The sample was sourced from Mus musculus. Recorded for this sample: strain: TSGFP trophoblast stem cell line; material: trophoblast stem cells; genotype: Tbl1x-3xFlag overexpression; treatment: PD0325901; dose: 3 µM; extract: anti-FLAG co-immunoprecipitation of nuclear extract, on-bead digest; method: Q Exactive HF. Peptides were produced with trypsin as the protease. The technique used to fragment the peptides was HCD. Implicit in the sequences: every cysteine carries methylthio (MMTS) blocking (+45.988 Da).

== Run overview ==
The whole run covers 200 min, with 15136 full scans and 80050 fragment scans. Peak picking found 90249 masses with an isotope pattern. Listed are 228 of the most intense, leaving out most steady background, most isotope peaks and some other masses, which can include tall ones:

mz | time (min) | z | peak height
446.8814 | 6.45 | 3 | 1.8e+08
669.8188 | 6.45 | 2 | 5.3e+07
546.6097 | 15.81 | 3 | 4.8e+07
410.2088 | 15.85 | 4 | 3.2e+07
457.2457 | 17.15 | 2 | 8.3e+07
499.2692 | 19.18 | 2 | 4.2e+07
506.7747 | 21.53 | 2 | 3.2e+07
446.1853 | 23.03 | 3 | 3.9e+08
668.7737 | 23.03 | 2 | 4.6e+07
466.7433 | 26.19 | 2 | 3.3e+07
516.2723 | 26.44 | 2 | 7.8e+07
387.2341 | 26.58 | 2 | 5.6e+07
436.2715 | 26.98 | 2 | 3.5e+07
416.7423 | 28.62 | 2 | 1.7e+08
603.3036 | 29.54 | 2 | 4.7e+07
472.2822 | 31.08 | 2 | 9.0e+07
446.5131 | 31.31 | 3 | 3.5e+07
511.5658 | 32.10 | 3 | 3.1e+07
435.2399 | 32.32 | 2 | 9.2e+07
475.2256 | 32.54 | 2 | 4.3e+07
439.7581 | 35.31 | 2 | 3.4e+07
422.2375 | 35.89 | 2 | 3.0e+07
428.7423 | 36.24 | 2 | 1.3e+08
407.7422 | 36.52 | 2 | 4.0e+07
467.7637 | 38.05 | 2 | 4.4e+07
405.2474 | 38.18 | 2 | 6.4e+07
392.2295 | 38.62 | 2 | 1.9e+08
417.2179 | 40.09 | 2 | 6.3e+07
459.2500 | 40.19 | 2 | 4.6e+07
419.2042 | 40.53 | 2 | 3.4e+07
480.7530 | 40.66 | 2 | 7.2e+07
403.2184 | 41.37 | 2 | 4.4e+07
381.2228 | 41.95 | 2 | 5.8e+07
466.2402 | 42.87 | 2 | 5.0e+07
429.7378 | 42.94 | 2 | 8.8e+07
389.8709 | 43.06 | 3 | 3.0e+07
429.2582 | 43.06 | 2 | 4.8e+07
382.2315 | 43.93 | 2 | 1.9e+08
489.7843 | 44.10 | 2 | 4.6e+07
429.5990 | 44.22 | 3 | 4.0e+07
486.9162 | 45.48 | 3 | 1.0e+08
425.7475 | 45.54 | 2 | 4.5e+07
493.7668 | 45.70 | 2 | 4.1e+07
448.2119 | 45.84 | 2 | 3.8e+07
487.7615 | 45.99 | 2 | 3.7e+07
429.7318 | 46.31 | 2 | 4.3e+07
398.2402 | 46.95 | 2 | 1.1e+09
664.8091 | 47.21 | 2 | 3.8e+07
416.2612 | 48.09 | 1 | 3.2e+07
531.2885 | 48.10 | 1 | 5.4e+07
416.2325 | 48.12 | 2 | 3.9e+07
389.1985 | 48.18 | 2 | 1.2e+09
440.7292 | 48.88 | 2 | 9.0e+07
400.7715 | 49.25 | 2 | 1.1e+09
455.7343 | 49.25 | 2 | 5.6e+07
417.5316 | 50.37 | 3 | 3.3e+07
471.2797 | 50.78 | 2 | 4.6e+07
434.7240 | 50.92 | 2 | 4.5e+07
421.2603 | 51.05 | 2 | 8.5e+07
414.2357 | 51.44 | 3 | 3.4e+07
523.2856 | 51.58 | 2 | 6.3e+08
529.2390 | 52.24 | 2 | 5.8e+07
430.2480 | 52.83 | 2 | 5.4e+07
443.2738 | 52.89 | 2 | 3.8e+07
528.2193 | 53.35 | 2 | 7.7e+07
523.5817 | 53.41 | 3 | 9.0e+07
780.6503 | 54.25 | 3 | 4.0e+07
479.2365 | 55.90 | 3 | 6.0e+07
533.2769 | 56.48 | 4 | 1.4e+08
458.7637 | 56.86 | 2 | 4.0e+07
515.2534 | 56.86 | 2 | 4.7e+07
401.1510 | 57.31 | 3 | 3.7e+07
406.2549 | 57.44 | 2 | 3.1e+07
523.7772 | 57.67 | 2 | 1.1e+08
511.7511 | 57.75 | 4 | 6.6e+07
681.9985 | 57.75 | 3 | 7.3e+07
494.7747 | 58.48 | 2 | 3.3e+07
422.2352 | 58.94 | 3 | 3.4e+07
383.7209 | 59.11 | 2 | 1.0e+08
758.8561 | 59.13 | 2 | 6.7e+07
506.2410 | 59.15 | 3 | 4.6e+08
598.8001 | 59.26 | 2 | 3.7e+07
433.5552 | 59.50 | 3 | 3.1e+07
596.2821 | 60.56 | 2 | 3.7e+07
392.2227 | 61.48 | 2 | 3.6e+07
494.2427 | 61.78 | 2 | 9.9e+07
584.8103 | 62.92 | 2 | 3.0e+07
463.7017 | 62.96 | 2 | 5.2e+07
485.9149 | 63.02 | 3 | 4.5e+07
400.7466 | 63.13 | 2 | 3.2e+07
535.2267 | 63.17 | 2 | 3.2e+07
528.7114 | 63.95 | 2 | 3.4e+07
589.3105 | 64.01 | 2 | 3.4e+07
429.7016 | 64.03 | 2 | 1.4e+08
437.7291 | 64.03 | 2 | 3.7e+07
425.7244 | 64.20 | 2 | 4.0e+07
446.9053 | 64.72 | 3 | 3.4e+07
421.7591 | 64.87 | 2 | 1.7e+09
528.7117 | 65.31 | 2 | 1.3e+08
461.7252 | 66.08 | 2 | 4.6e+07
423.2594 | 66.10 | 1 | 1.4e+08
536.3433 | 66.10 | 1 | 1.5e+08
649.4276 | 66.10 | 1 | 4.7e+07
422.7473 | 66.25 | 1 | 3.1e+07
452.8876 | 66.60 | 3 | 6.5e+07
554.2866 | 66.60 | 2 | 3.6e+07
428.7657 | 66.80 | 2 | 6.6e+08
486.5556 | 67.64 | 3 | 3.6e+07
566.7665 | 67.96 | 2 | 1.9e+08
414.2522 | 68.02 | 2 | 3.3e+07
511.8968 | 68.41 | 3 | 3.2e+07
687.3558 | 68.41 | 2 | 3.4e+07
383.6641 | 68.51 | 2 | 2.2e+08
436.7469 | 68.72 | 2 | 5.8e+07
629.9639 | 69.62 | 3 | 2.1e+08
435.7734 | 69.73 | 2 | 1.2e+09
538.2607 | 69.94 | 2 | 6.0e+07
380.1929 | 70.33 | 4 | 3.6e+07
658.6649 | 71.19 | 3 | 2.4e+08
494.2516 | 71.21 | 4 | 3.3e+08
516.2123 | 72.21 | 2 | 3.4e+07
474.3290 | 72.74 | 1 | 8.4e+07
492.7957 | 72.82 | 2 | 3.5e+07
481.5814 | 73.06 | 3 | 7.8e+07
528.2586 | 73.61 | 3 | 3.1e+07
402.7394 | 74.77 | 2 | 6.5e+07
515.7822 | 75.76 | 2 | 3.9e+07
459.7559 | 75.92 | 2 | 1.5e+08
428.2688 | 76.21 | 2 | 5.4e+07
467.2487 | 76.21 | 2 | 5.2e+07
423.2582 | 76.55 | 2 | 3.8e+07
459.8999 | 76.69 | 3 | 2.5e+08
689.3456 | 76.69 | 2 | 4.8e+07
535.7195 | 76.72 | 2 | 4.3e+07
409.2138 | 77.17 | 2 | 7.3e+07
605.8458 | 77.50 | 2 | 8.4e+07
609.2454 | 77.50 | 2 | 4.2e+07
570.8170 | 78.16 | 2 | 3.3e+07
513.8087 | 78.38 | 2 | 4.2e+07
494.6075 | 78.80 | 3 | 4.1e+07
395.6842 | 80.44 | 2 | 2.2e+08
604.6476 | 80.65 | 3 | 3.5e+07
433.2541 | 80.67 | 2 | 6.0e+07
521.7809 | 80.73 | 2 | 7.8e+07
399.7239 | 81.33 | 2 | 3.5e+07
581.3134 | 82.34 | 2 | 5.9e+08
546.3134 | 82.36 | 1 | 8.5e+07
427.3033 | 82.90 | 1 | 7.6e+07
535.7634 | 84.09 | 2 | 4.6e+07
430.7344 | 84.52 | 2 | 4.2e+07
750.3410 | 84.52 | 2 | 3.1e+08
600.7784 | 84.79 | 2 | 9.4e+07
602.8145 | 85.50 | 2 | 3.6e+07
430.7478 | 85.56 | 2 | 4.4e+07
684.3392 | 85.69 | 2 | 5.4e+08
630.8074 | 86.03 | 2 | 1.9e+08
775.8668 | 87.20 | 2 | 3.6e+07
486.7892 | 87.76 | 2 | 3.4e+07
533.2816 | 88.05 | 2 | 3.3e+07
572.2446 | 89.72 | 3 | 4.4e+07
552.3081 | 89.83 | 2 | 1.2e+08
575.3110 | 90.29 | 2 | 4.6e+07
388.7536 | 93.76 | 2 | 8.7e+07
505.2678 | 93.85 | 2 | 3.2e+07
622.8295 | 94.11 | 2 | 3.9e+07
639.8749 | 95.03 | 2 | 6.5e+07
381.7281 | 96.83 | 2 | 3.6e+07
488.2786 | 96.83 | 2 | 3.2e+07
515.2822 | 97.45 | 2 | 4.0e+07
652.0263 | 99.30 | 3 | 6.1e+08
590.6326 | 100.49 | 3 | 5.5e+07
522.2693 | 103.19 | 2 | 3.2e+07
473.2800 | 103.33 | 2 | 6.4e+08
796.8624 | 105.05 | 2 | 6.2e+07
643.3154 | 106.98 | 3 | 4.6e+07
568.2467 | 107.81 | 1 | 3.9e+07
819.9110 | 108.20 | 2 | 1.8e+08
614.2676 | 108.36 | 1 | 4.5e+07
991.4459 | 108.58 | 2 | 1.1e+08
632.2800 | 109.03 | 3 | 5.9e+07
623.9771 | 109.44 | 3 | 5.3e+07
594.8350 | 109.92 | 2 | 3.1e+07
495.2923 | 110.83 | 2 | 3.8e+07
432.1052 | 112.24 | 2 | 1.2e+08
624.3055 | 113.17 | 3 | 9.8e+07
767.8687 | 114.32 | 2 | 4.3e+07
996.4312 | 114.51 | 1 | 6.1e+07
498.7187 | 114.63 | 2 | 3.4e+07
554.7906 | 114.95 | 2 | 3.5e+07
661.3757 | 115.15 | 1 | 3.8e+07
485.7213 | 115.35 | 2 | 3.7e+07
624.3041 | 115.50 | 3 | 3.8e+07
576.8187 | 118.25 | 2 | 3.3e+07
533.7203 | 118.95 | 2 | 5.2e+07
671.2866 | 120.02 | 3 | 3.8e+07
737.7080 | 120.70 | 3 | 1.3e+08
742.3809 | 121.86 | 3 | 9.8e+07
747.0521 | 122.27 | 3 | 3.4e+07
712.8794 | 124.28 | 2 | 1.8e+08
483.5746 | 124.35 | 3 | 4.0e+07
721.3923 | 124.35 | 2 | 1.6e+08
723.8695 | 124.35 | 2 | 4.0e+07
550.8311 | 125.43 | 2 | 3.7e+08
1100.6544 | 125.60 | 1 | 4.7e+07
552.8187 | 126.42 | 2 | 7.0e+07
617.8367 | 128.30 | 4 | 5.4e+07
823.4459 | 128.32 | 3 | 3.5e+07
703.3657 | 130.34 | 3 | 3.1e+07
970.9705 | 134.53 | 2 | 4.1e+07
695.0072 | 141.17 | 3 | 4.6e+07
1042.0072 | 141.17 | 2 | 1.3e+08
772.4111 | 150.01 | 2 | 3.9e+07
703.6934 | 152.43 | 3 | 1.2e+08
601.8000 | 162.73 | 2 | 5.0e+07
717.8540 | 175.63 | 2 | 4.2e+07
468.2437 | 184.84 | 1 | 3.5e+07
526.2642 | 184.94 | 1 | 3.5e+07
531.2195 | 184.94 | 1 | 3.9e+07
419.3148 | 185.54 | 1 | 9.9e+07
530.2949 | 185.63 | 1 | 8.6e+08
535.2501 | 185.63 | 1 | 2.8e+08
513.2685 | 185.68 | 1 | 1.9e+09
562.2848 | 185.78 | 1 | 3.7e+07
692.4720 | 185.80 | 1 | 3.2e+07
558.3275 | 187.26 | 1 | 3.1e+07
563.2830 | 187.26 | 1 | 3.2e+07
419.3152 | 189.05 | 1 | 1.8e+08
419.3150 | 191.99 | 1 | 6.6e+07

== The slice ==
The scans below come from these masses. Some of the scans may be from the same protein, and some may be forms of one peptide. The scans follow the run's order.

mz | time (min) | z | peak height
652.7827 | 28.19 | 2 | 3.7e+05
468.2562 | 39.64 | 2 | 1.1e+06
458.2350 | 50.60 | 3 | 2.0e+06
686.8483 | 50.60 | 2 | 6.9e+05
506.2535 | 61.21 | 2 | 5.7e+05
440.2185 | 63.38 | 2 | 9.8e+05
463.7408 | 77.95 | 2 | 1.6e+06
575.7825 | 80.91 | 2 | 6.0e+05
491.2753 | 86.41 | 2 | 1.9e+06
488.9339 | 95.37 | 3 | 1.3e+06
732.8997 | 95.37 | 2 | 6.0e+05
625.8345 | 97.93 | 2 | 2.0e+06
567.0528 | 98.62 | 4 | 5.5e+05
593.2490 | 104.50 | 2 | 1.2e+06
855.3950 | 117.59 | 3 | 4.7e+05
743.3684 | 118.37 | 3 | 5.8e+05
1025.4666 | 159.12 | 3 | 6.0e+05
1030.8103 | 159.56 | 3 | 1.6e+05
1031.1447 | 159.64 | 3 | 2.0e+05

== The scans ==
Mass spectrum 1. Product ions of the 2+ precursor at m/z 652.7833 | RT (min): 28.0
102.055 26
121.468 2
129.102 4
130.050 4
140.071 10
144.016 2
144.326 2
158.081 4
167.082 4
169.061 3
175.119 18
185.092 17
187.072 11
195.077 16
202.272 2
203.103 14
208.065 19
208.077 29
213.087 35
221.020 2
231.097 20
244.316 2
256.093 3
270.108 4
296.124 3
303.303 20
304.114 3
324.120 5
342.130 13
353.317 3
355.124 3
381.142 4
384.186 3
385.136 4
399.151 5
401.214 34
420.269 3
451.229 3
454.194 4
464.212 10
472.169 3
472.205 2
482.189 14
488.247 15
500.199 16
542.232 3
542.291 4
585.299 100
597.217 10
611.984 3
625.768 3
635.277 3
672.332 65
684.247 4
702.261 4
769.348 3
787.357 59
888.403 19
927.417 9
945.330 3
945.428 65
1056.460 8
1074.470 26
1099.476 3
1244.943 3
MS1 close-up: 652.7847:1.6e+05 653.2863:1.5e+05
Top hit: ETEGTDSPSPER
Match probability: 0.99
Could also be: none
Peak labels: 175.119 = y1, 401.214 = y3, 488.247 = y4, 585.299 = y5, 672.332 = y6, 787.357 = y7, 888.403 = y8, 945.428 = y9, 1074.470 = y10, 231.097 = b2, 384.186 = y3-NH3, 769.348 = y7-H2O, 927.417 = y9-H2O, 464.212 = y9-H2O 2+, 1056.460 = y10-H2O, 213.087 = b2-H2O, 342.130 = b3-H2O, 399.151 = b4-H2O, 500.199 = b5-H2O, 702.261 = b7-H2O, 102.055 = a1, 203.103 = a2, 167.082 = internal-SP-H2O, 169.061 = internal-EG-H2O, 185.092 = internal-SP, 187.072 = internal-EG, 304.114 = internal-TDS

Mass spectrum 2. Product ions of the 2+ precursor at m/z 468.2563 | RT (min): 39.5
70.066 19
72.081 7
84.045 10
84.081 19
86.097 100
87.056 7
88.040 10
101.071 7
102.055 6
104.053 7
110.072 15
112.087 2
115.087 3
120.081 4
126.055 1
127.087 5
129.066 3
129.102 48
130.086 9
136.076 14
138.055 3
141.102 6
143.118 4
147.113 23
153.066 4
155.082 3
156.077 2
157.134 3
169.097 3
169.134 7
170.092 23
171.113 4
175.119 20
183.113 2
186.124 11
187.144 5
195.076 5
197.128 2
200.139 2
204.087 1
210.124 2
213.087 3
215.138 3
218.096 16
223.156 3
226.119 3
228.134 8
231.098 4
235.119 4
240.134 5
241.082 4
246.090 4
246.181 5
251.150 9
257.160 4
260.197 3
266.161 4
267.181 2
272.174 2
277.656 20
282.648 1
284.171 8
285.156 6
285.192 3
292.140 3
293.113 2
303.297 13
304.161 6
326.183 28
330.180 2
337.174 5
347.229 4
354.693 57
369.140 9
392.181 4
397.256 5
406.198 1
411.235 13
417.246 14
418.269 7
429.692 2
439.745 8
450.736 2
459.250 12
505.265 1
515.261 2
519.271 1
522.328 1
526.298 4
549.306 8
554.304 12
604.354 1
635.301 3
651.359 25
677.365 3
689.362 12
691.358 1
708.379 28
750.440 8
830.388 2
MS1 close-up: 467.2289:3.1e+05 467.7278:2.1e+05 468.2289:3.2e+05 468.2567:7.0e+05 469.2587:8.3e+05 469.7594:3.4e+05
Top hit: GGIGPHLER
Match probability: 0.99
Could also be: none
Peak labels: 175.119 = y1, 304.161 = y2, 417.246 = y3, 554.304 = y4, 277.656 = y4 2+, 651.359 = y5, 326.183 = y5 2+, 708.379 = y6, 354.693 = y6 2+, 411.235 = y7 2+, 439.745 = y8 2+, 228.134 = b3, 285.156 = b4, 519.271 = b6, 691.358 = y6-NH3, 210.124 = b3-H2O, 87.056 = a2, 200.139 = a3, 257.160 = a4, 459.250 = p-H2O 2+, 127.087 = internal-GP-CO, 143.118 = internal-GI-CO, 155.082 = internal-GP, 171.113 = internal-GI, 223.156 = internal-HL-CO, 235.119 = internal-PH, 251.150 = internal-HL, 292.140 = internal-GPH, 70.066 = immonium P, 84.045 = immonium E-H2O, 86.097 = immonium L/I, 102.055 = immonium E, 110.072 = immonium H, 112.087 = immonium R-NH3

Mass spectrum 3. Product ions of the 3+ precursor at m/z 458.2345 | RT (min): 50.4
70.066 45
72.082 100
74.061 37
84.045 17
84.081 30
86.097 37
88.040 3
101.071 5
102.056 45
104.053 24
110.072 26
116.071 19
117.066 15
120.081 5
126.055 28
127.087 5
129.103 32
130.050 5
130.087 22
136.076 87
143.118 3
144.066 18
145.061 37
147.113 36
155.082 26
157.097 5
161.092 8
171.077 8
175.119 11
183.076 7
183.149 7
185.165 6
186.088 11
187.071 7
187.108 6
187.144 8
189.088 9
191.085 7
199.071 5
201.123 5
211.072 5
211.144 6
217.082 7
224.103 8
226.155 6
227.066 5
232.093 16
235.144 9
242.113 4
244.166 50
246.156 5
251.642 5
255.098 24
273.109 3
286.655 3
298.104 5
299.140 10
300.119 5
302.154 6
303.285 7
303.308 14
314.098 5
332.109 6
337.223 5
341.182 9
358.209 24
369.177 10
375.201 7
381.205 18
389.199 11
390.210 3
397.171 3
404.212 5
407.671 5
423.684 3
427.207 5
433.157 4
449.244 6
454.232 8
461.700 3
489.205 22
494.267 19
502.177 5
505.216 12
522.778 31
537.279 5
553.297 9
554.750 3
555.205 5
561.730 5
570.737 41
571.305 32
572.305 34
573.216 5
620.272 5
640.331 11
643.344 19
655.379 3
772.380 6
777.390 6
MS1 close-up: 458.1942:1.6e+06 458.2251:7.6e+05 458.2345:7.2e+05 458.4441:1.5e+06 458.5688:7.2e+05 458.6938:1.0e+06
Top hit: SGSPGPLHSVSGYK
Match probability: 0.99
Could also be: none
Peak labels: 147.113 = y1, 74.061 = y1 2+, 454.232 = y4, 553.297 = y5, 640.331 = y6, 777.390 = y7, 389.199 = y7 2+, 494.267 = y9 2+, 522.778 = y10 2+, 571.305 = y11 2+, 381.205 = y11 3+, 145.061 = b2, 232.093 = b3, 129.103 = y1-H2O, 130.087 = y1-NH3, 117.066 = a2, 127.087 = internal-PG-CO, 155.082 = internal-PG, 183.149 = internal-PL-CO, 187.108 = internal-SV, 211.144 = internal-PL, 224.103 = internal-GSP-H2O, 242.113 = internal-GSP, 70.066 = immonium P, 72.082 = immonium V, 84.081 = immonium K-NH3, 86.097 = immonium L/I, 110.072 = immonium H, 136.076 = immonium Y

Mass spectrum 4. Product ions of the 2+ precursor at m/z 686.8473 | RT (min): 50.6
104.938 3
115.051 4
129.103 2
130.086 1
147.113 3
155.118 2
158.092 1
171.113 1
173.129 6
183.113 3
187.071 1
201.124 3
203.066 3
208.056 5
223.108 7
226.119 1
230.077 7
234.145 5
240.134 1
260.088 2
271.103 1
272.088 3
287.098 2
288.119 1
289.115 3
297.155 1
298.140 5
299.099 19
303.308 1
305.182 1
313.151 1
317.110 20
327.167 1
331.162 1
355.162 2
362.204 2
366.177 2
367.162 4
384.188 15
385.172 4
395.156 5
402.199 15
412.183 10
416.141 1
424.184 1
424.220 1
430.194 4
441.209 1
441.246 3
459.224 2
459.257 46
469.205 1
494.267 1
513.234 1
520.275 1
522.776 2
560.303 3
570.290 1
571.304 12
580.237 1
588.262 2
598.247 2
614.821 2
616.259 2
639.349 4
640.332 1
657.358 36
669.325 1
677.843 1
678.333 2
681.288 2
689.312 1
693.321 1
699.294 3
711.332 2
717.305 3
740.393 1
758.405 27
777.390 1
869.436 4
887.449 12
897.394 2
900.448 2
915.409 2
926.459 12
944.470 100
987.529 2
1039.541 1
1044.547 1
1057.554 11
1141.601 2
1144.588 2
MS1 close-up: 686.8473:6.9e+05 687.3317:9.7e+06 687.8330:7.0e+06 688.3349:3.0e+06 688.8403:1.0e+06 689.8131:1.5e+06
The same neutral mass as scan 3, in a different charge state and at about the same time. The peaks in common include scan 3's y1, y6, y7, y9 2+, y10 2+ and y11 2+.
Top hit: SGSPGPLHSVSGYK
Match probability: 0.90
Could also be: none
Peak labels: 147.113 = y1, 640.332 = y6, 777.390 = y7, 987.529 = y9, 494.267 = y9 2+, 1044.547 = y10, 522.776 = y10 2+, 1141.601 = y11, 571.304 = y11 2+, 614.821 = y12 2+, 129.103 = y1-H2O, 130.086 = y1-NH3, 677.843 = p-H2O 2+, 678.333 = p-NH3 2+
Likely interfering peptide: GGDSIGETPTPGASK (2+), giving 115.051 = b2, 230.077 = b3, 234.145 = y2, 305.182 = y3, 317.110 = b4, 362.204 = y4, 430.194 = b5, 459.257 = y5, 560.303 = y6, 616.259 = b7, 657.358 = y7, 717.305 = b8, 758.405 = y8, 887.449 = y9, 915.409 = b10, 944.470 = y10, 1057.554 = y11, 1144.588 = y12

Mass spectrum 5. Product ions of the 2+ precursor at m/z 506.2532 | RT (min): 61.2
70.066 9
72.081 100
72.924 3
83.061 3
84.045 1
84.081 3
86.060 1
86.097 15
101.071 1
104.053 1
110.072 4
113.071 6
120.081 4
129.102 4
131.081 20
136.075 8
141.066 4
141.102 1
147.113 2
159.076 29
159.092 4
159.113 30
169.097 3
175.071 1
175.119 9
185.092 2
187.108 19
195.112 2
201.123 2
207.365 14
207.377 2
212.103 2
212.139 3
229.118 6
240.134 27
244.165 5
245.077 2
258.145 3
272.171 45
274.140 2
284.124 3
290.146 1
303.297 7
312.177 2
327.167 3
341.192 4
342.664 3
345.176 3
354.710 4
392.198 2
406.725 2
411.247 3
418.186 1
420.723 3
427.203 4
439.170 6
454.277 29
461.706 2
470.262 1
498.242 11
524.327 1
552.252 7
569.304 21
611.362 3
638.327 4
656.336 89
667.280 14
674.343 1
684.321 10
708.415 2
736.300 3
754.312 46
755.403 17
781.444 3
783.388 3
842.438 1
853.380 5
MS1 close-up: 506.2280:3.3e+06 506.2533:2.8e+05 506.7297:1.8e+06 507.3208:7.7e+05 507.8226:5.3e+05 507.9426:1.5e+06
Top hit: LDVWAHDR
Match probability: 0.99
Could also be: none
Peak labels: 175.119 = y1, 290.146 = y2, 427.203 = y3, 498.242 = y4, 684.321 = y5, 342.664 = y5 2+, 783.388 = y6, 392.198 = y6 2+, 229.118 = b2, 201.123 = a2, 72.081 = immonium V, 86.097 = immonium L/I, 110.072 = immonium H, 159.092 = immonium W
Likely interfering peptide: QEYDESGPSIVHR (3+), giving 312.177 = y2, 411.247 = y3, 524.327 = y4, 611.362 = y5, 708.415 = y6

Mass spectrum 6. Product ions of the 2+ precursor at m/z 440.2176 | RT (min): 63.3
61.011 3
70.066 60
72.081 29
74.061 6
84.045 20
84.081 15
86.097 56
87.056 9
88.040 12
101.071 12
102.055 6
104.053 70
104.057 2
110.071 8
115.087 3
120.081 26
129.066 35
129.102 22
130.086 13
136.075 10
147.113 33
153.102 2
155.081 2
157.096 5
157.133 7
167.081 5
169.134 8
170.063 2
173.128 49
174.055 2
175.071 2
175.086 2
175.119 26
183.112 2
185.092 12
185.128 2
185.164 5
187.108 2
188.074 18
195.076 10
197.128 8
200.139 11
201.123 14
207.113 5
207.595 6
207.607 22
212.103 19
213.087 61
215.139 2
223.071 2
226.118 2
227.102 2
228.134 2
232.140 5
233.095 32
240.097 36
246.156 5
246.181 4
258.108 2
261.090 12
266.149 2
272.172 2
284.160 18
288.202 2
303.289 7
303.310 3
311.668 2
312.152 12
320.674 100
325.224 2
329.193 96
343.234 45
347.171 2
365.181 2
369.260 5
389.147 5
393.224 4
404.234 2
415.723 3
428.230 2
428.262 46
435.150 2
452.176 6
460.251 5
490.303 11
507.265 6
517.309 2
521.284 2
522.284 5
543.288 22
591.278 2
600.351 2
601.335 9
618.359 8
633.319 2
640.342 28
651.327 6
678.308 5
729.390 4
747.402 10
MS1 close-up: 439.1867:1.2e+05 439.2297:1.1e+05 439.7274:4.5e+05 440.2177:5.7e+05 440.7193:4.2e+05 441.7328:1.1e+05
Top hit: (-17.03)-QQPDVPGR
Match probability: 0.99
Could also be: none
Peak labels: 175.119 = y1, 232.140 = y2, 329.193 = y3, 428.262 = y4, 543.288 = y5, 640.342 = y6, 320.674 = y6 2+, 240.097 = b2, 452.176 = b4, 311.668 = y6-H2O 2+, 223.071 = b2-NH3, 435.150 = b4-NH3, 84.045 = a1, 212.103 = a2, 70.066 = immonium P, 72.081 = immonium V, 88.040 = immonium D, 101.071 = immonium Q

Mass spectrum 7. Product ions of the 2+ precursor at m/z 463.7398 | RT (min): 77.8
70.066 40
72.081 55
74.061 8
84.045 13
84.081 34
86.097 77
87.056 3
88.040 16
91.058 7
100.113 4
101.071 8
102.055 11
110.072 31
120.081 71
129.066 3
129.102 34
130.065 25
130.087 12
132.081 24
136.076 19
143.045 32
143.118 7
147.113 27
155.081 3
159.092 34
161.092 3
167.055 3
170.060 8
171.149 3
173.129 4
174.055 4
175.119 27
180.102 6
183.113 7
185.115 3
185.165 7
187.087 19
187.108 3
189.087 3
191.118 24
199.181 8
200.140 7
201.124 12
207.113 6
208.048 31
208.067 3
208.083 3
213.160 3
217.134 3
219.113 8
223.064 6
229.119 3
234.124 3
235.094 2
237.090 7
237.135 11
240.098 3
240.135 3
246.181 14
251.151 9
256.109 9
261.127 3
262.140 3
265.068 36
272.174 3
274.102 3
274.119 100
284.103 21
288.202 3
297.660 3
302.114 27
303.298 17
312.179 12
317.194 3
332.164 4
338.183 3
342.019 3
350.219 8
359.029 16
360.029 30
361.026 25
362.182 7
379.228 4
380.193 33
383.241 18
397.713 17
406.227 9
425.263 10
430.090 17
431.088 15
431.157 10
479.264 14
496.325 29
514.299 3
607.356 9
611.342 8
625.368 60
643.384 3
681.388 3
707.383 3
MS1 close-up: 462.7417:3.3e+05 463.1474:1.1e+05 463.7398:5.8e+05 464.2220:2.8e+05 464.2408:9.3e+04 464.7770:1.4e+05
Top hit: DWELHVK
Match probability: 0.98
Could also be: none
Peak labels: 147.113 = y1, 246.181 = y2, 383.241 = y3, 496.325 = y4, 625.368 = y5, 406.227 = y6 2+, 302.114 = b2, 431.157 = b3, 129.102 = y1-H2O, 130.087 = y1-NH3, 607.356 = y5-H2O, 397.713 = y6-NH3 2+, 284.103 = b2-H2O, 88.040 = a1, 274.119 = a2, 350.219 = internal-LHV, 362.182 = internal-ELH-H2O, 380.193 = internal-ELH, 479.264 = internal-ELHV, 72.081 = immonium V, 84.045 = immonium E-H2O, 84.081 = immonium K-NH3, 86.097 = immonium L/I, 102.055 = immonium E, 110.072 = immonium H, 159.092 = immonium W

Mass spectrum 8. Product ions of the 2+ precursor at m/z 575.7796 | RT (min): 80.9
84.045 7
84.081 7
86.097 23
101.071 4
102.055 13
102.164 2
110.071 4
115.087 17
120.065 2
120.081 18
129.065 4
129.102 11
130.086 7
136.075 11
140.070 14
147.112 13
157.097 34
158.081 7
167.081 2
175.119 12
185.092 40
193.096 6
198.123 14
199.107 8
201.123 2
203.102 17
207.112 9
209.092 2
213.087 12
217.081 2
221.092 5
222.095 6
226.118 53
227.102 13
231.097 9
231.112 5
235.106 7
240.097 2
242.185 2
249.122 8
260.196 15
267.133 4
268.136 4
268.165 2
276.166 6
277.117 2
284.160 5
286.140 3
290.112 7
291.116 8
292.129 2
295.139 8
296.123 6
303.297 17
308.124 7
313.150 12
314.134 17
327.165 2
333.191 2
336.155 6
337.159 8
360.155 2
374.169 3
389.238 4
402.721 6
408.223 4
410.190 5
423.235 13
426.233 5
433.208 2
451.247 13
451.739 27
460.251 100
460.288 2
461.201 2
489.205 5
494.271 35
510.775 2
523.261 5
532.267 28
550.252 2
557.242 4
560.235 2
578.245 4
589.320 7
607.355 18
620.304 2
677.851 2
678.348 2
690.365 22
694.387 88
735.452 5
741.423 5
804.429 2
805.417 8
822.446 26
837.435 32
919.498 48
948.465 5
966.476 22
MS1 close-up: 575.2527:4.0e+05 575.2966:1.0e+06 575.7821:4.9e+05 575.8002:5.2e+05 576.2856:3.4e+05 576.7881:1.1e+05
Top hit: SPEFTEAELK
Match probability: 0.90
Could also be: none
Peak labels: 147.112 = y1, 260.196 = y2, 389.238 = y3, 589.320 = y5, 690.365 = y6, 837.435 = y7, 966.476 = y8, 532.267 = y9 2+, 185.092 = b2, 314.134 = b3, 461.201 = b4, 129.102 = y1-H2O, 130.086 = y1-NH3, 242.185 = y2-H2O, 948.465 = y8-H2O, 523.261 = y9-H2O 2+, 167.081 = b2-H2O, 296.123 = b3-H2O, 157.097 = a2, 286.140 = a3, 433.208 = a4, 374.169 = internal-PEF, 84.045 = immonium E-H2O, 84.081 = immonium K-NH3, 86.097 = immonium L/I, 102.055 = immonium E, 120.081 = immonium F
Likely interfering peptide: ETPQSLAFTR (2+), giving 175.119 = y1, 231.097 = b2, 276.166 = y2, 423.235 = y3, 494.271 = y4, 607.355 = y5, 694.387 = y6, 822.446 = y7, 919.498 = y8

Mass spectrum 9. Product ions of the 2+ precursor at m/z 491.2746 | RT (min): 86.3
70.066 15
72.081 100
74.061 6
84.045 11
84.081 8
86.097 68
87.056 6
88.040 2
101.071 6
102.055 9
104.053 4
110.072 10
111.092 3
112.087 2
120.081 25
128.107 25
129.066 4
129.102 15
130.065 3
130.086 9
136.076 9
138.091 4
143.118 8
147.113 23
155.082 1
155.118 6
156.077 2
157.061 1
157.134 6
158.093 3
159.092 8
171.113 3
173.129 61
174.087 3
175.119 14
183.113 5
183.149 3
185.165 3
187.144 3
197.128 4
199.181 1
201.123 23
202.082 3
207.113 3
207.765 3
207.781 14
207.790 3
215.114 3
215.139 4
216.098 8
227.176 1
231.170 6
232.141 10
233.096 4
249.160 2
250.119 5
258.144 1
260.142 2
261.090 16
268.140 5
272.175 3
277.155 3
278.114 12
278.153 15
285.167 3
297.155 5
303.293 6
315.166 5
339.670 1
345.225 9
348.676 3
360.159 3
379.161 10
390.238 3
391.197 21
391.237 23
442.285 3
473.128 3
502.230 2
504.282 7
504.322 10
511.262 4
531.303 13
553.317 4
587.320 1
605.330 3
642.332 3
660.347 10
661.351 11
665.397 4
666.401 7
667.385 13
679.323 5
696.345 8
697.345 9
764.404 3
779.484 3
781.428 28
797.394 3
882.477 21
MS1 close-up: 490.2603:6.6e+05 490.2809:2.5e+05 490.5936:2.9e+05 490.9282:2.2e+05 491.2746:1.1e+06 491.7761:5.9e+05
Top hit: VTNYILMK
Match probability: 0.99
Could also be: none
Peak labels: 147.113 = y1, 278.153 = y2, 391.237 = y3, 504.322 = y4, 667.385 = y5, 781.428 = y6, 882.477 = y7, 201.123 = b2, 315.166 = b3, 129.102 = y1-H2O, 130.086 = y1-NH3, 260.142 = y2-H2O, 764.404 = y6-NH3, 183.113 = b2-H2O, 297.155 = b3-H2O, 173.129 = a2, 199.181 = internal-IL-CO, 216.098 = internal-TN, 227.176 = internal-IL, 249.160 = internal-YI-CO, 250.119 = internal-NY-CO, 277.155 = internal-YI, 278.114 = internal-NY, 379.161 = internal-TNY, 390.238 = internal-YIL, 391.197 = internal-NYI, 504.282 = internal-NYIL, 72.081 = immonium V, 74.061 = immonium T, 84.081 = immonium K-NH3, 86.097 = immonium L/I, 87.056 = immonium N, 104.053 = immonium M, 136.076 = immonium Y
Likely interfering peptide: QRPEQGLEWIGR (3+), giving 175.119 = y1, 232.141 = y2, 285.167 = b2, 345.225 = y3, 511.262 = b4, 531.303 = y4, 660.347 = y5, 696.345 = b6

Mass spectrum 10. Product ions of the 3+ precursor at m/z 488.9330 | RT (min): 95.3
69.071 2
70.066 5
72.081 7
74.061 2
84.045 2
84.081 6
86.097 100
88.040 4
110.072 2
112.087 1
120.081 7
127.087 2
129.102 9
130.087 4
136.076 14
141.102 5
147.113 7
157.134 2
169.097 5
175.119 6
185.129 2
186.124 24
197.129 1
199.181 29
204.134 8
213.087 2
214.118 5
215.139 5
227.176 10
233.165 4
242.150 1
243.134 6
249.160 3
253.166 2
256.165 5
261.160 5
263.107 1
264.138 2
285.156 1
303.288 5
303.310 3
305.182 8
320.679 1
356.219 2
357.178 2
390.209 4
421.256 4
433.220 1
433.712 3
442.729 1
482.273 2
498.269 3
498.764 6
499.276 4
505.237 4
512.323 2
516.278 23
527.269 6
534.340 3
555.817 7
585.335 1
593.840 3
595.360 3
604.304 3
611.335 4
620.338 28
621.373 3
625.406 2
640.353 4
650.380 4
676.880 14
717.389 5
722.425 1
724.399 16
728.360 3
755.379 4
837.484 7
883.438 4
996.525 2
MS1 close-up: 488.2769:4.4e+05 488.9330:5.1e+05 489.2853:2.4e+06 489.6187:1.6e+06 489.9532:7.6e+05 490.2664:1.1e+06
Top hit: NVAAIIQDIHSQR
Match probability: 0.99
Could also be: none
Peak labels: 175.119 = y1, 390.209 = y3, 527.269 = y4, 264.138 = y4 2+, 640.353 = y5, 320.679 = y5 2+, 755.379 = y6, 883.438 = y7, 996.525 = y8, 498.764 = y8 2+, 214.118 = b2, 285.156 = b3, 433.220 = y7-H2O 2+, 433.712 = y7-NH3 2+, 186.124 = a2, 242.150 = internal-VAA, 256.165 = internal-AAI, 357.178 = internal-IQD, 72.081 = immonium V, 84.045 = immonium Q-NH3, 86.097 = immonium L/I, 88.040 = immonium D, 110.072 = immonium H, 112.087 = immonium R-NH3
Likely interfering peptide: ILELLRPDPNTGK (3+), giving 147.113 = y1, 204.134 = y2, 227.176 = b2, 305.182 = y3, 356.219 = b3, 516.278 = y5, 728.360 = y7

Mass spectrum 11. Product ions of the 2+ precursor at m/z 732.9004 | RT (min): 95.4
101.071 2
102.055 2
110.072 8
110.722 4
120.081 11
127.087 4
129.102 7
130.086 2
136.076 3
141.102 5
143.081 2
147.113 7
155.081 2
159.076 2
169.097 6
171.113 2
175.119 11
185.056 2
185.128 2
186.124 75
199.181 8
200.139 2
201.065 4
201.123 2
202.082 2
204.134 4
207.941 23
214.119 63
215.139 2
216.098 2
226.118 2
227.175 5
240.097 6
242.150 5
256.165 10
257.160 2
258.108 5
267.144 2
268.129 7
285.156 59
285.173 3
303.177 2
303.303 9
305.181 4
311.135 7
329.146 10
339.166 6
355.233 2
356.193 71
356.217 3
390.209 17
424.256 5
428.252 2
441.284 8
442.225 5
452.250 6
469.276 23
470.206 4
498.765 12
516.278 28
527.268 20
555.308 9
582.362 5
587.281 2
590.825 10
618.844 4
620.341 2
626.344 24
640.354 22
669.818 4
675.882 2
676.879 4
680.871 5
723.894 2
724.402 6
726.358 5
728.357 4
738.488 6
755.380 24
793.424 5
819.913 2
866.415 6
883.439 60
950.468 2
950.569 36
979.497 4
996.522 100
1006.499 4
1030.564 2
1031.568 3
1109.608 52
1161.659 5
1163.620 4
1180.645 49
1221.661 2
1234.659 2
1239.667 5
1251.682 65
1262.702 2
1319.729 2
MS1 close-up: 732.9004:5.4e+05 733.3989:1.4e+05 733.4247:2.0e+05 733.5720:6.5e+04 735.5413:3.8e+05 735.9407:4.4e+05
The same neutral mass as scan 10, at another charge and at about the same time. The peaks in common include that scan's y1, y3, y4, y5, y6, y7, y8 and y8 2+.
Top hit: NVAAIIQDIHSQR
Match probability: 0.99
Could also be: none
Peak labels: 175.119 = y1, 303.177 = y2, 390.209 = y3, 527.268 = y4, 640.354 = y5, 755.380 = y6, 883.439 = y7, 442.225 = y7 2+, 996.522 = y8, 498.765 = y8 2+, 1109.608 = y9, 555.308 = y9 2+, 1180.645 = y10, 590.825 = y10 2+, 1251.682 = y11, 626.344 = y11 2+, 675.882 = y12 2+, 214.119 = b2, 285.156 = b3, 356.193 = b4, 469.276 = b5, 582.362 = b6, 866.415 = y7-NH3, 979.497 = y8-NH3, 1163.620 = y10-NH3, 1234.659 = y11-NH3, 267.144 = b3-H2O, 268.129 = b3-NH3, 339.166 = b4-NH3, 452.250 = b5-NH3, 186.124 = a2, 257.160 = a3, 441.284 = a5, 723.894 = p-H2O 2+, 143.081 = internal-AA, 171.113 = internal-VA, 185.128 = internal-AI, 199.181 = internal-II-CO, 216.098 = internal-SQ, 227.175 = internal-II, 242.150 = internal-IQ, 256.165 = internal-AAI, 355.233 = internal-IIQ, 101.071 = immonium Q, 110.072 = immonium H

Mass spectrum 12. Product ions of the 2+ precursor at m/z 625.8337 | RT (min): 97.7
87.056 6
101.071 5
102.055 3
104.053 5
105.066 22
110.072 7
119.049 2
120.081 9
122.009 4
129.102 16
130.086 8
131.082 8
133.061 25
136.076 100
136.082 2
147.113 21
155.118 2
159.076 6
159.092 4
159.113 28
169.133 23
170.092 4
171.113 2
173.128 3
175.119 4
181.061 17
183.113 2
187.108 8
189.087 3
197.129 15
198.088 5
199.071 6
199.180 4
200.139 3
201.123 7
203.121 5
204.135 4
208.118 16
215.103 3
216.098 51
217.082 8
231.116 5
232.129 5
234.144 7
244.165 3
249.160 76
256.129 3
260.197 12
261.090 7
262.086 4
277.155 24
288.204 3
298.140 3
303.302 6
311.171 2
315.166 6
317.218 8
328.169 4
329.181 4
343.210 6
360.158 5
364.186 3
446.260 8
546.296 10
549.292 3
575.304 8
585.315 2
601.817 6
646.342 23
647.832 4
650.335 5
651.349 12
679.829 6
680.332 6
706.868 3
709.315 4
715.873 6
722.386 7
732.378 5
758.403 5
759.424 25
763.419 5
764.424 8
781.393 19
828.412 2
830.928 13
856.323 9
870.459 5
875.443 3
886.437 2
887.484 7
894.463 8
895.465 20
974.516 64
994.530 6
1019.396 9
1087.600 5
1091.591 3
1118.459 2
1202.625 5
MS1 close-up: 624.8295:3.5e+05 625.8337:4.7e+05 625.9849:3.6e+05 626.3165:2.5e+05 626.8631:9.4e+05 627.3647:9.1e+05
Top hit: YLSQLAEEGLK
Match probability: 0.99
Could also be: none
Peak labels: 147.113 = y1, 260.197 = y2, 317.218 = y3, 446.260 = y4, 575.304 = y5, 646.342 = y6, 759.424 = y7, 887.484 = y8, 974.516 = y9, 1087.600 = y10, 277.155 = b2, 364.186 = b3, 129.102 = y1-H2O, 130.086 = y1-NH3, 870.459 = y8-NH3, 249.160 = a2, 311.171 = internal-LSQ-H2O, 329.181 = internal-LSQ, 101.071 = immonium Q, 102.055 = immonium E, 136.076 = immonium Y
Likely interfering peptide: SAPVMLTLSDSK (2+), giving 159.076 = b2, 234.144 = y2, 256.129 = b3, 650.335 = y6, 763.419 = y7, 894.463 = y8

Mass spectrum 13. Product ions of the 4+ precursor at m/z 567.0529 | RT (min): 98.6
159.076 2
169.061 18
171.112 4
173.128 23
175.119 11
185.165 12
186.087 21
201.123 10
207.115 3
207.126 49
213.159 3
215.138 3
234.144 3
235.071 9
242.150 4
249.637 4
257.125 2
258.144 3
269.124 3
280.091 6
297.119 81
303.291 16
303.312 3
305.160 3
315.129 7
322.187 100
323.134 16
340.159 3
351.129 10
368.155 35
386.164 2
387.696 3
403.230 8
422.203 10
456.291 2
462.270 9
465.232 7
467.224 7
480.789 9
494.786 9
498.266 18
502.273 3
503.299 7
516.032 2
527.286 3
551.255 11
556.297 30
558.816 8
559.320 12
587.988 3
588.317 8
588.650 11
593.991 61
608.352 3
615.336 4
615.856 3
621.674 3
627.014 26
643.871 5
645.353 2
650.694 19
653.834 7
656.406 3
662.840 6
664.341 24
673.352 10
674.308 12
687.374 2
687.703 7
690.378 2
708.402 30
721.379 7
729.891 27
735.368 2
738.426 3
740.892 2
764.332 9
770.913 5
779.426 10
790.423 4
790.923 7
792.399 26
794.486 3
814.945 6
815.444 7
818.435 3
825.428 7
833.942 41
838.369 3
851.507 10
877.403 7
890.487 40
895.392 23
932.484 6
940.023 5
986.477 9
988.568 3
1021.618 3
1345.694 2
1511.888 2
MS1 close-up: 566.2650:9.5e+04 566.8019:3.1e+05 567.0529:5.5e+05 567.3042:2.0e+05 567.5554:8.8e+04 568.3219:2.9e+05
Top hit: EGQAVLSVRPLQGHQLNDFR isolated at M+1
Match probability: 0.99
Could also be: none
Peak labels: 175.119 = y1, 322.187 = y2, 551.255 = y4, 664.341 = y5, 792.399 = y6, 465.232 = y7 2+, 986.477 = y8, 662.840 = y11 2+, 740.892 = y12 2+, 790.423 = y13 2+, 527.286 = y13 3+, 833.942 = y14 2+, 556.297 = y14 3+, 890.487 = y15 2+, 593.991 = y15 3+, 940.023 = y16 2+, 627.014 = y16 3+, 650.694 = y17 3+, 315.129 = b3, 386.164 = b4, 305.160 = y2-NH3, 387.696 = y6-H2O 2+, 653.834 = y11-H2O 2+, 825.428 = y14-NH3 2+, 169.061 = b2-H2O, 297.119 = b3-H2O, 368.155 = b4-H2O, 467.224 = b5-H2O, 159.076 = a2, 171.112 = internal-AV, 173.128 = internal-LS-CO, 185.165 = internal-VL-CO, 186.087 = internal-GQ, 201.123 = internal-LS, 213.159 = internal-VL, 242.150 = internal-LQ, 257.125 = internal-GQA, 456.291 = internal-LSVR, 790.923 = y13 2+ iso1

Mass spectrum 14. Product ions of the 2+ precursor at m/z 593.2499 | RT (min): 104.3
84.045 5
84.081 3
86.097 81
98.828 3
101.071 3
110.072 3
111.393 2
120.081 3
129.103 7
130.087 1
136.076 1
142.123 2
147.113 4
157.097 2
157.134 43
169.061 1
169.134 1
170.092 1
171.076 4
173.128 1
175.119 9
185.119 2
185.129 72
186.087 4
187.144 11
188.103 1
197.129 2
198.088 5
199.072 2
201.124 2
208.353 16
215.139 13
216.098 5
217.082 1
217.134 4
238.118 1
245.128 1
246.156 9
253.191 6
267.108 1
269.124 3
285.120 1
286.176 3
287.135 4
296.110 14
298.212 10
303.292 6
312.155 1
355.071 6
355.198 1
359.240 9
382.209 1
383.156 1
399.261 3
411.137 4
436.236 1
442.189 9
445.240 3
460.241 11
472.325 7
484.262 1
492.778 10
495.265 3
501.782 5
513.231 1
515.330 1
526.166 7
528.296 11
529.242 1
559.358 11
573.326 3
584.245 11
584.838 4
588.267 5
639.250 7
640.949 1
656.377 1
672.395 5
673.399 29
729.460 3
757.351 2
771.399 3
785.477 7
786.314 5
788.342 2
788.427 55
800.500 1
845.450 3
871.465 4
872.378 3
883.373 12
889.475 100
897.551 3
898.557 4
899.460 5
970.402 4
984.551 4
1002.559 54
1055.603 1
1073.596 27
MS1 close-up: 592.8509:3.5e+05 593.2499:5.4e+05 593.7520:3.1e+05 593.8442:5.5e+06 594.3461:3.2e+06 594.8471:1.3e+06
Top hit: QSSPFLDDCK
Match probability: 0.99
Could also be: none
Peak labels: 147.113 = y1, 296.110 = y2, 411.137 = y3, 526.166 = y4, 639.250 = y5, 786.314 = y6, 883.373 = y7, 442.189 = y7 2+, 970.402 = y8, 216.098 = b2, 129.103 = y1-H2O, 130.087 = y1-NH3, 198.088 = b2-H2O, 199.072 = b2-NH3, 285.120 = b3-H2O, 383.156 = b4-NH3, 529.242 = b5-H2O, 757.351 = b7-H2O, 872.378 = b8-H2O, 101.071 = a1, 188.103 = a2, 584.245 = p-H2O 2+, 588.267 = internal-PFLDD, 84.045 = immonium Q-NH3, 84.081 = immonium K-NH3, 86.097 = immonium L/I, 120.081 = immonium F
Likely interfering peptide: IALTDNSLIAR (2+), giving 175.119 = y1, 185.129 = b2, 246.156 = y2, 298.212 = b3, 359.240 = y3, 399.261 = b4, 472.325 = y4, 559.358 = y5, 673.399 = y6, 788.427 = y7, 889.475 = y8, 1002.559 = y9, 1073.596 = y10

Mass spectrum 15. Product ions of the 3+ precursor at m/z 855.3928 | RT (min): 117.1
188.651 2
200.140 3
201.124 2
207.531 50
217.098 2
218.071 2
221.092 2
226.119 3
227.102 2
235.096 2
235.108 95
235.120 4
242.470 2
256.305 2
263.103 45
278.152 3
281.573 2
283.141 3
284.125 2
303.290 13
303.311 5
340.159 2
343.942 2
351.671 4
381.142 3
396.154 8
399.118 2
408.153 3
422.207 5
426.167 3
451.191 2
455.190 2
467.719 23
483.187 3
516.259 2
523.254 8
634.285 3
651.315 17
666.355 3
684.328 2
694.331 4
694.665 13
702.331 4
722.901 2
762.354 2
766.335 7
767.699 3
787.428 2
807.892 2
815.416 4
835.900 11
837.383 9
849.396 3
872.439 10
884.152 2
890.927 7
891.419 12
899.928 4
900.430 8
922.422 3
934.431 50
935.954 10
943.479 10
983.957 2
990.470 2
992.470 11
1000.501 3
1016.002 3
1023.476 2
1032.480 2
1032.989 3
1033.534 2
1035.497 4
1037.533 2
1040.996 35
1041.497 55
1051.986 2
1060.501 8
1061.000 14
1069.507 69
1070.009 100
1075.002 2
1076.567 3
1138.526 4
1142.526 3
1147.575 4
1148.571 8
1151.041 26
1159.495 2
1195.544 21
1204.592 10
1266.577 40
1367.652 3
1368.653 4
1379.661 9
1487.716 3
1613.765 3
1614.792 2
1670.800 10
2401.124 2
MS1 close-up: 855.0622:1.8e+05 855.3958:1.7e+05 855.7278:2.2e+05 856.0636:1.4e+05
Top hit: DFYGPNAQGPHIAGGFPADQTGSMK isolated at M+1
Match probability: 0.99
Could also be: none
Peak labels: 278.152 = y2, 422.207 = y4, 523.254 = y5, 651.315 = y6, 766.335 = y7, 837.383 = y8, 934.431 = y9, 467.719 = y9 2+, 1138.526 = y11, 1195.544 = y12, 1266.577 = y13, 1379.661 = y14, 1613.765 = y16, 1670.800 = y17, 835.900 = y17 2+, 899.928 = y18 2+, 992.470 = y20 2+, 1040.996 = y21 2+, 1069.507 = y22 2+, 1151.041 = y23 2+, 767.699 = y23 3+, 263.103 = b2, 426.167 = b3, 483.187 = b4, 634.285 = y6-NH3, 890.927 = y18-H2O 2+, 891.419 = y18-NH3 2+, 983.957 = y20-NH3 2+, 1032.480 = y21-NH3 2+, 1060.501 = y22-H2O 2+, 1061.000 = y22-NH3 2+, 1142.526 = y23-NH3 2+, 408.153 = b3-H2O, 235.108 = a2, 455.190 = a4, 221.092 = internal-YG, 235.120 = internal-PH, 283.141 = internal-PNA, 284.125 = internal-PAD, 340.159 = internal-GPNA, 900.430 = y18 2+ iso1, 1032.989 = y21-NH3 2+ iso1, 1041.497 = y21 2+ iso1, 1070.009 = y22 2+ iso1

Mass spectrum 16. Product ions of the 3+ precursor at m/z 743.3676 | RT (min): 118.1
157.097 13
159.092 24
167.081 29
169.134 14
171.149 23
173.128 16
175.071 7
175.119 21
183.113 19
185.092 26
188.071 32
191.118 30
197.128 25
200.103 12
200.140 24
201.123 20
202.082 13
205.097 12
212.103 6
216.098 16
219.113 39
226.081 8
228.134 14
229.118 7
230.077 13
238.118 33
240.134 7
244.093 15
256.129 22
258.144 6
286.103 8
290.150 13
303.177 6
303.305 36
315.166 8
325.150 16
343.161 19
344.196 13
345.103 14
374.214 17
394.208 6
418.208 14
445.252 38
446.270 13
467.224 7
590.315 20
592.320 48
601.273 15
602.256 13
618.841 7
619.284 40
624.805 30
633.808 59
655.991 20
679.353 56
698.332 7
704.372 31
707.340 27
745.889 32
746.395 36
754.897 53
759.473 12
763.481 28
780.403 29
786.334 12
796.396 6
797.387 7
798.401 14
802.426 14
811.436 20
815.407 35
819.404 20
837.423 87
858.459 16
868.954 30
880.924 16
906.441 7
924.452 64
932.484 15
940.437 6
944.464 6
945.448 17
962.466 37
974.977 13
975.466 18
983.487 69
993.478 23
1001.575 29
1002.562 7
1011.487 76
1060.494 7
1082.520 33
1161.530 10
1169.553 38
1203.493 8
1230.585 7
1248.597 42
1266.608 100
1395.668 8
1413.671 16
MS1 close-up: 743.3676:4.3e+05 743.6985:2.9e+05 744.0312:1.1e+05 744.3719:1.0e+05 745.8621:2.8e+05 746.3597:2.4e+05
Top hit: AFAQSNPVFPSASSGTSFAAQR
Match probability: 0.90
Could also be: none
Peak labels: 175.119 = y1, 303.177 = y2, 374.214 = y3, 445.252 = y4, 592.320 = y5, 679.353 = y6, 780.403 = y7, 837.423 = y8, 924.452 = y9, 1011.487 = y10, 1082.520 = y11, 1169.553 = y12, 1266.608 = y13, 633.808 = y13 2+, 1413.671 = y14, 707.340 = y14 2+, 219.113 = b2, 290.150 = b3, 418.208 = b4, 619.284 = b6, 815.407 = b8, 962.466 = b9, 819.404 = y8-H2O, 906.441 = y9-H2O, 993.478 = y10-H2O, 1248.597 = y13-H2O, 624.805 = y13-H2O 2+, 1395.668 = y14-H2O, 796.396 = y16-H2O 2+, 601.273 = b6-H2O, 602.256 = b6-NH3, 698.332 = b7-H2O, 797.387 = b8-H2O, 944.464 = b9-H2O, 945.448 = b9-NH3, 191.118 = a2, 157.097 = internal-PS-CO, 167.081 = internal-PS-H2O, 169.134 = internal-PV-CO, 175.071 = internal-SS, 185.092 = internal-PS, 197.128 = internal-PV, 200.103 = internal-AQ, 202.082 = internal-SN, 212.103 = internal-NP, 216.098 = internal-QS, 238.118 = internal-PSA-H2O, 256.129 = internal-PSA, 343.161 = internal-PSAS, 344.196 = internal-PVF

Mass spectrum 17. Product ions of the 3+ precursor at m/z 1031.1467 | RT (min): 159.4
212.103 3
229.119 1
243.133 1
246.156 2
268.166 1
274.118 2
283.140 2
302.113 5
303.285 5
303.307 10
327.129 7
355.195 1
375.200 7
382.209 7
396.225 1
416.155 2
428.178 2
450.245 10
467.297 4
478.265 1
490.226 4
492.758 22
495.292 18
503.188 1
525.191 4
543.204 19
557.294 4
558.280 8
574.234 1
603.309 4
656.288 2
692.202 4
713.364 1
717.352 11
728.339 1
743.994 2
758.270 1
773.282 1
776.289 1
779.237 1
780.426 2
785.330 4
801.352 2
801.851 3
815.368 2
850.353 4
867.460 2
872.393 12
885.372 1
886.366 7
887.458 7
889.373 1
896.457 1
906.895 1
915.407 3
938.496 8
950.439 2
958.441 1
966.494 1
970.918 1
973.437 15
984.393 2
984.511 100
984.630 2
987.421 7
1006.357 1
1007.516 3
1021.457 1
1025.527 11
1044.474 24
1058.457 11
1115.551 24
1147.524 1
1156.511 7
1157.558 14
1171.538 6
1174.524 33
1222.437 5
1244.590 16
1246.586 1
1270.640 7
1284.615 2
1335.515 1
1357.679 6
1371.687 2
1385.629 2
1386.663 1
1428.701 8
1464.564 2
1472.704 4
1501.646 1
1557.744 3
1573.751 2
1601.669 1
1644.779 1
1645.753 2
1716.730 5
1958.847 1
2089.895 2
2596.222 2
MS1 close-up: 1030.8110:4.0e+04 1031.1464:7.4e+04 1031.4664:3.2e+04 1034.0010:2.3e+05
Top hit: LPGQVPSTSASCP(+15.99)NDTDLEMPGLNLDAER isolated at M+2
Match probability: 0.90
Could also be: none
Peak labels: 375.200 = y3, 490.226 = y4, 603.309 = y5, 717.352 = y6, 887.458 = y8, 984.511 = y9, 492.758 = y9 2+, 1115.551 = y10, 558.280 = y10 2+, 1244.590 = y11, 1357.679 = y12, 1472.704 = y13, 1573.751 = y14, 958.441 = y17 2+, 268.166 = b3, 396.225 = b4, 495.292 = b5, 780.426 = b8, 867.460 = b9, 938.496 = b10, 1025.527 = b11, 1174.524 = b12, 966.494 = y9-H2O, 728.339 = y13-NH3 2+, 478.265 = b5-NH3, 1007.516 = b11-H2O, 1156.511 = b12-H2O, 467.297 = a5, 229.119 = internal-DL, 243.133 = internal-LE, 283.140 = internal-PGQ, 382.209 = internal-PGQV

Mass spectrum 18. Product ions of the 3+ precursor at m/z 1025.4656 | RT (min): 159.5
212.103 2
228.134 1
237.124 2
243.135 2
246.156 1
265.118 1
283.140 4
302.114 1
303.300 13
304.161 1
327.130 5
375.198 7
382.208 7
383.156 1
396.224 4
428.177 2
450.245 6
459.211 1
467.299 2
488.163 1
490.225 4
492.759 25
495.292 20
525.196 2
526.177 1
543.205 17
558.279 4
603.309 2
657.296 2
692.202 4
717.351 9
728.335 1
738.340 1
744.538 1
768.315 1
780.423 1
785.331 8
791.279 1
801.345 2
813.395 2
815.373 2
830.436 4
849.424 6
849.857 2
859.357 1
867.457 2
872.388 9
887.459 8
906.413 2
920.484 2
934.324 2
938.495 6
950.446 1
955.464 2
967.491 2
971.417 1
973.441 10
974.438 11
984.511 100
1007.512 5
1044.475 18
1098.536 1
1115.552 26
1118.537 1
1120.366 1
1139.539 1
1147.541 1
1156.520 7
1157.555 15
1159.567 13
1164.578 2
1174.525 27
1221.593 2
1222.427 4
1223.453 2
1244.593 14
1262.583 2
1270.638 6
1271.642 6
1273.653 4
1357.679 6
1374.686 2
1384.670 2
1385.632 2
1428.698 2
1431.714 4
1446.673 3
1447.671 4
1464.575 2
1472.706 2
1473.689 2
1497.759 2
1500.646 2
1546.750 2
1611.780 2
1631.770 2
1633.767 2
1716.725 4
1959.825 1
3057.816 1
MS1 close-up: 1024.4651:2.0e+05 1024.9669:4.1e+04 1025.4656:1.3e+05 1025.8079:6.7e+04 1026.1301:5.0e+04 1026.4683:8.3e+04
Top hit: LPGQVPSTSASCPNDTDLEMPGLNLDAER isolated at M+1
Match probability: 0.98
Could also be: none
Peak labels: 304.161 = y2, 375.198 = y3, 490.225 = y4, 603.309 = y5, 717.351 = y6, 830.436 = y7, 887.459 = y8, 984.511 = y9, 492.759 = y9 2+, 1115.552 = y10, 558.279 = y10 2+, 1244.593 = y11, 1357.679 = y12, 1472.706 = y13, 950.446 = y17 2+, 396.224 = b4, 495.292 = b5, 780.423 = b8, 867.457 = b9, 938.495 = b10, 1174.525 = b12, 1500.646 = b15, 1716.725 = b17, 967.491 = y9-NH3, 920.484 = b10-H2O, 1007.512 = b11-H2O, 1156.520 = b12-H2O, 467.299 = a5, 212.103 = internal-PN, 228.134 = internal-QV, 243.135 = internal-LE, 283.140 = internal-PGQ, 327.130 = internal-PND, 382.208 = internal-PGQV, 428.177 = internal-PNDT, 459.211 = internal-TDLE, 543.205 = internal-PNDTD

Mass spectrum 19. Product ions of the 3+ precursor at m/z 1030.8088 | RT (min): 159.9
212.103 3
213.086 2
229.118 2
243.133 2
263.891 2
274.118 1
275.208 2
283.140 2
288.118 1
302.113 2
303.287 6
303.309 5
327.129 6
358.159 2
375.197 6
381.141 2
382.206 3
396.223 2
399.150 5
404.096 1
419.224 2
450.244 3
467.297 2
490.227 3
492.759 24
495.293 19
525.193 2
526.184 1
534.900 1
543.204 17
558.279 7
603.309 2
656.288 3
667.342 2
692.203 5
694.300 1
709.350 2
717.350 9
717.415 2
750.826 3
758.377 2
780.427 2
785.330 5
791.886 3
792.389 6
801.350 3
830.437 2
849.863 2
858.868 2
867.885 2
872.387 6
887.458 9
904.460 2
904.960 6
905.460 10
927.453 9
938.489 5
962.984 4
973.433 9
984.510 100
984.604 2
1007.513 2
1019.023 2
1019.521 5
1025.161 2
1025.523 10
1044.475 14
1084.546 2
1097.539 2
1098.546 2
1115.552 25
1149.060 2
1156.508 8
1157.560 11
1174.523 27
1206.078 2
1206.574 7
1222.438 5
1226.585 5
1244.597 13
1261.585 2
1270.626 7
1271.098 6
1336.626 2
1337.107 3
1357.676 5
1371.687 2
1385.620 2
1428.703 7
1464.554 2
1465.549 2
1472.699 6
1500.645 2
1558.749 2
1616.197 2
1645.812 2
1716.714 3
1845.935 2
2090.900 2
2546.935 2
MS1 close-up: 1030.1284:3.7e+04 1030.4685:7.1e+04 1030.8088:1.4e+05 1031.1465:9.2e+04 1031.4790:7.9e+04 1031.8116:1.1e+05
Top hit: LPGQVPSTSASCP(+15.99)NDTDLEMPGLNLDAER isolated at M+1
Match probability: 0.90
Could also be: none
Peak labels: 375.197 = y3, 490.227 = y4, 603.309 = y5, 717.350 = y6, 830.437 = y7, 887.458 = y8, 984.510 = y9, 492.759 = y9 2+, 1115.552 = y10, 558.279 = y10 2+, 1244.597 = y11, 1357.676 = y12, 1472.699 = y13, 396.223 = b4, 495.293 = b5, 780.427 = b8, 938.489 = b10, 1025.523 = b11, 1174.523 = b12, 1097.539 = y10-H2O, 1226.585 = y11-H2O, 1007.513 = b11-H2O, 1156.508 = b12-H2O, 467.297 = a5, 229.118 = internal-DL, 243.133 = internal-LE, 283.140 = internal-PGQ, 358.159 = internal-DLE, 382.206 = internal-PGQV, 1098.546 = y10-H2O iso1

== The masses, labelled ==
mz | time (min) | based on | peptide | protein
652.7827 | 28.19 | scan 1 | ETEGTDSPSPER | Rbm20
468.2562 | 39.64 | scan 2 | GGIGPHLER | Rbm20
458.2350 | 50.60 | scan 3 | SGSPGPLHSVSGYK | Rbm20
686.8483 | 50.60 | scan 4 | SGSPGPLHSVSGYK | Rbm20
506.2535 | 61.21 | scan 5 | LDVWAHDR | Rbm20
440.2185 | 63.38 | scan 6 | (-17.03)-QQPDVPGR | Rbm20
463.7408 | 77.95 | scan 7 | DWELHVK | Rbm20
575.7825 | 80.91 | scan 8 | SPEFTEAELK | Rbm20
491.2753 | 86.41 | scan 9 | VTNYILMK | Rbm20
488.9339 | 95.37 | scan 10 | NVAAIIQDIHSQR | Rbm20
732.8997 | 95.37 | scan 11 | NVAAIIQDIHSQR | Rbm20
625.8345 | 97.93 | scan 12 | YLSQLAEEGLK | Rbm20
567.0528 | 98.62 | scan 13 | EGQAVLSVRPLQGHQLNDFR isolated at M+1 | Rbm20
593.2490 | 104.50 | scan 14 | QSSPFLDDCK | Rbm20
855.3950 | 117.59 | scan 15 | DFYGPNAQGPHIAGGFPADQTGSMK isolated at M+1 | Rbm20
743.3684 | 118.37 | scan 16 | AFAQSNPVFPSASSGTSFAAQR | Rbm20
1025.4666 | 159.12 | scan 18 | LPGQVPSTSASCPNDTDLEMPGLNLDAER isolated at M+1 | Rbm20
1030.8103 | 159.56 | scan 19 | LPGQVPSTSASCP(+15.99)NDTDLEMPGLNLDAER isolated at M+1 | Rbm20
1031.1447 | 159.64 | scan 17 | LPGQVPSTSASCP(+15.99)NDTDLEMPGLNLDAER isolated at M+2 | Rbm20

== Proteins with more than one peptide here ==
- Scans 1, 2, 3, 4, 5, 6, 7, 8, 9, 10, 11, 12, 13, 14, 15, 16, 17, 18 and 19: 15 peptides of RNA-binding protein 20 (Rbm20, Q3UQS8). These scans cover residues 281-305, 385-404, 427-433, 494-515, 547-554, 607-619, 690-697, 726-739, 760-767, 958-986, 1036-1045, 1093-1102 and 1165-1196 of its 1199 residues.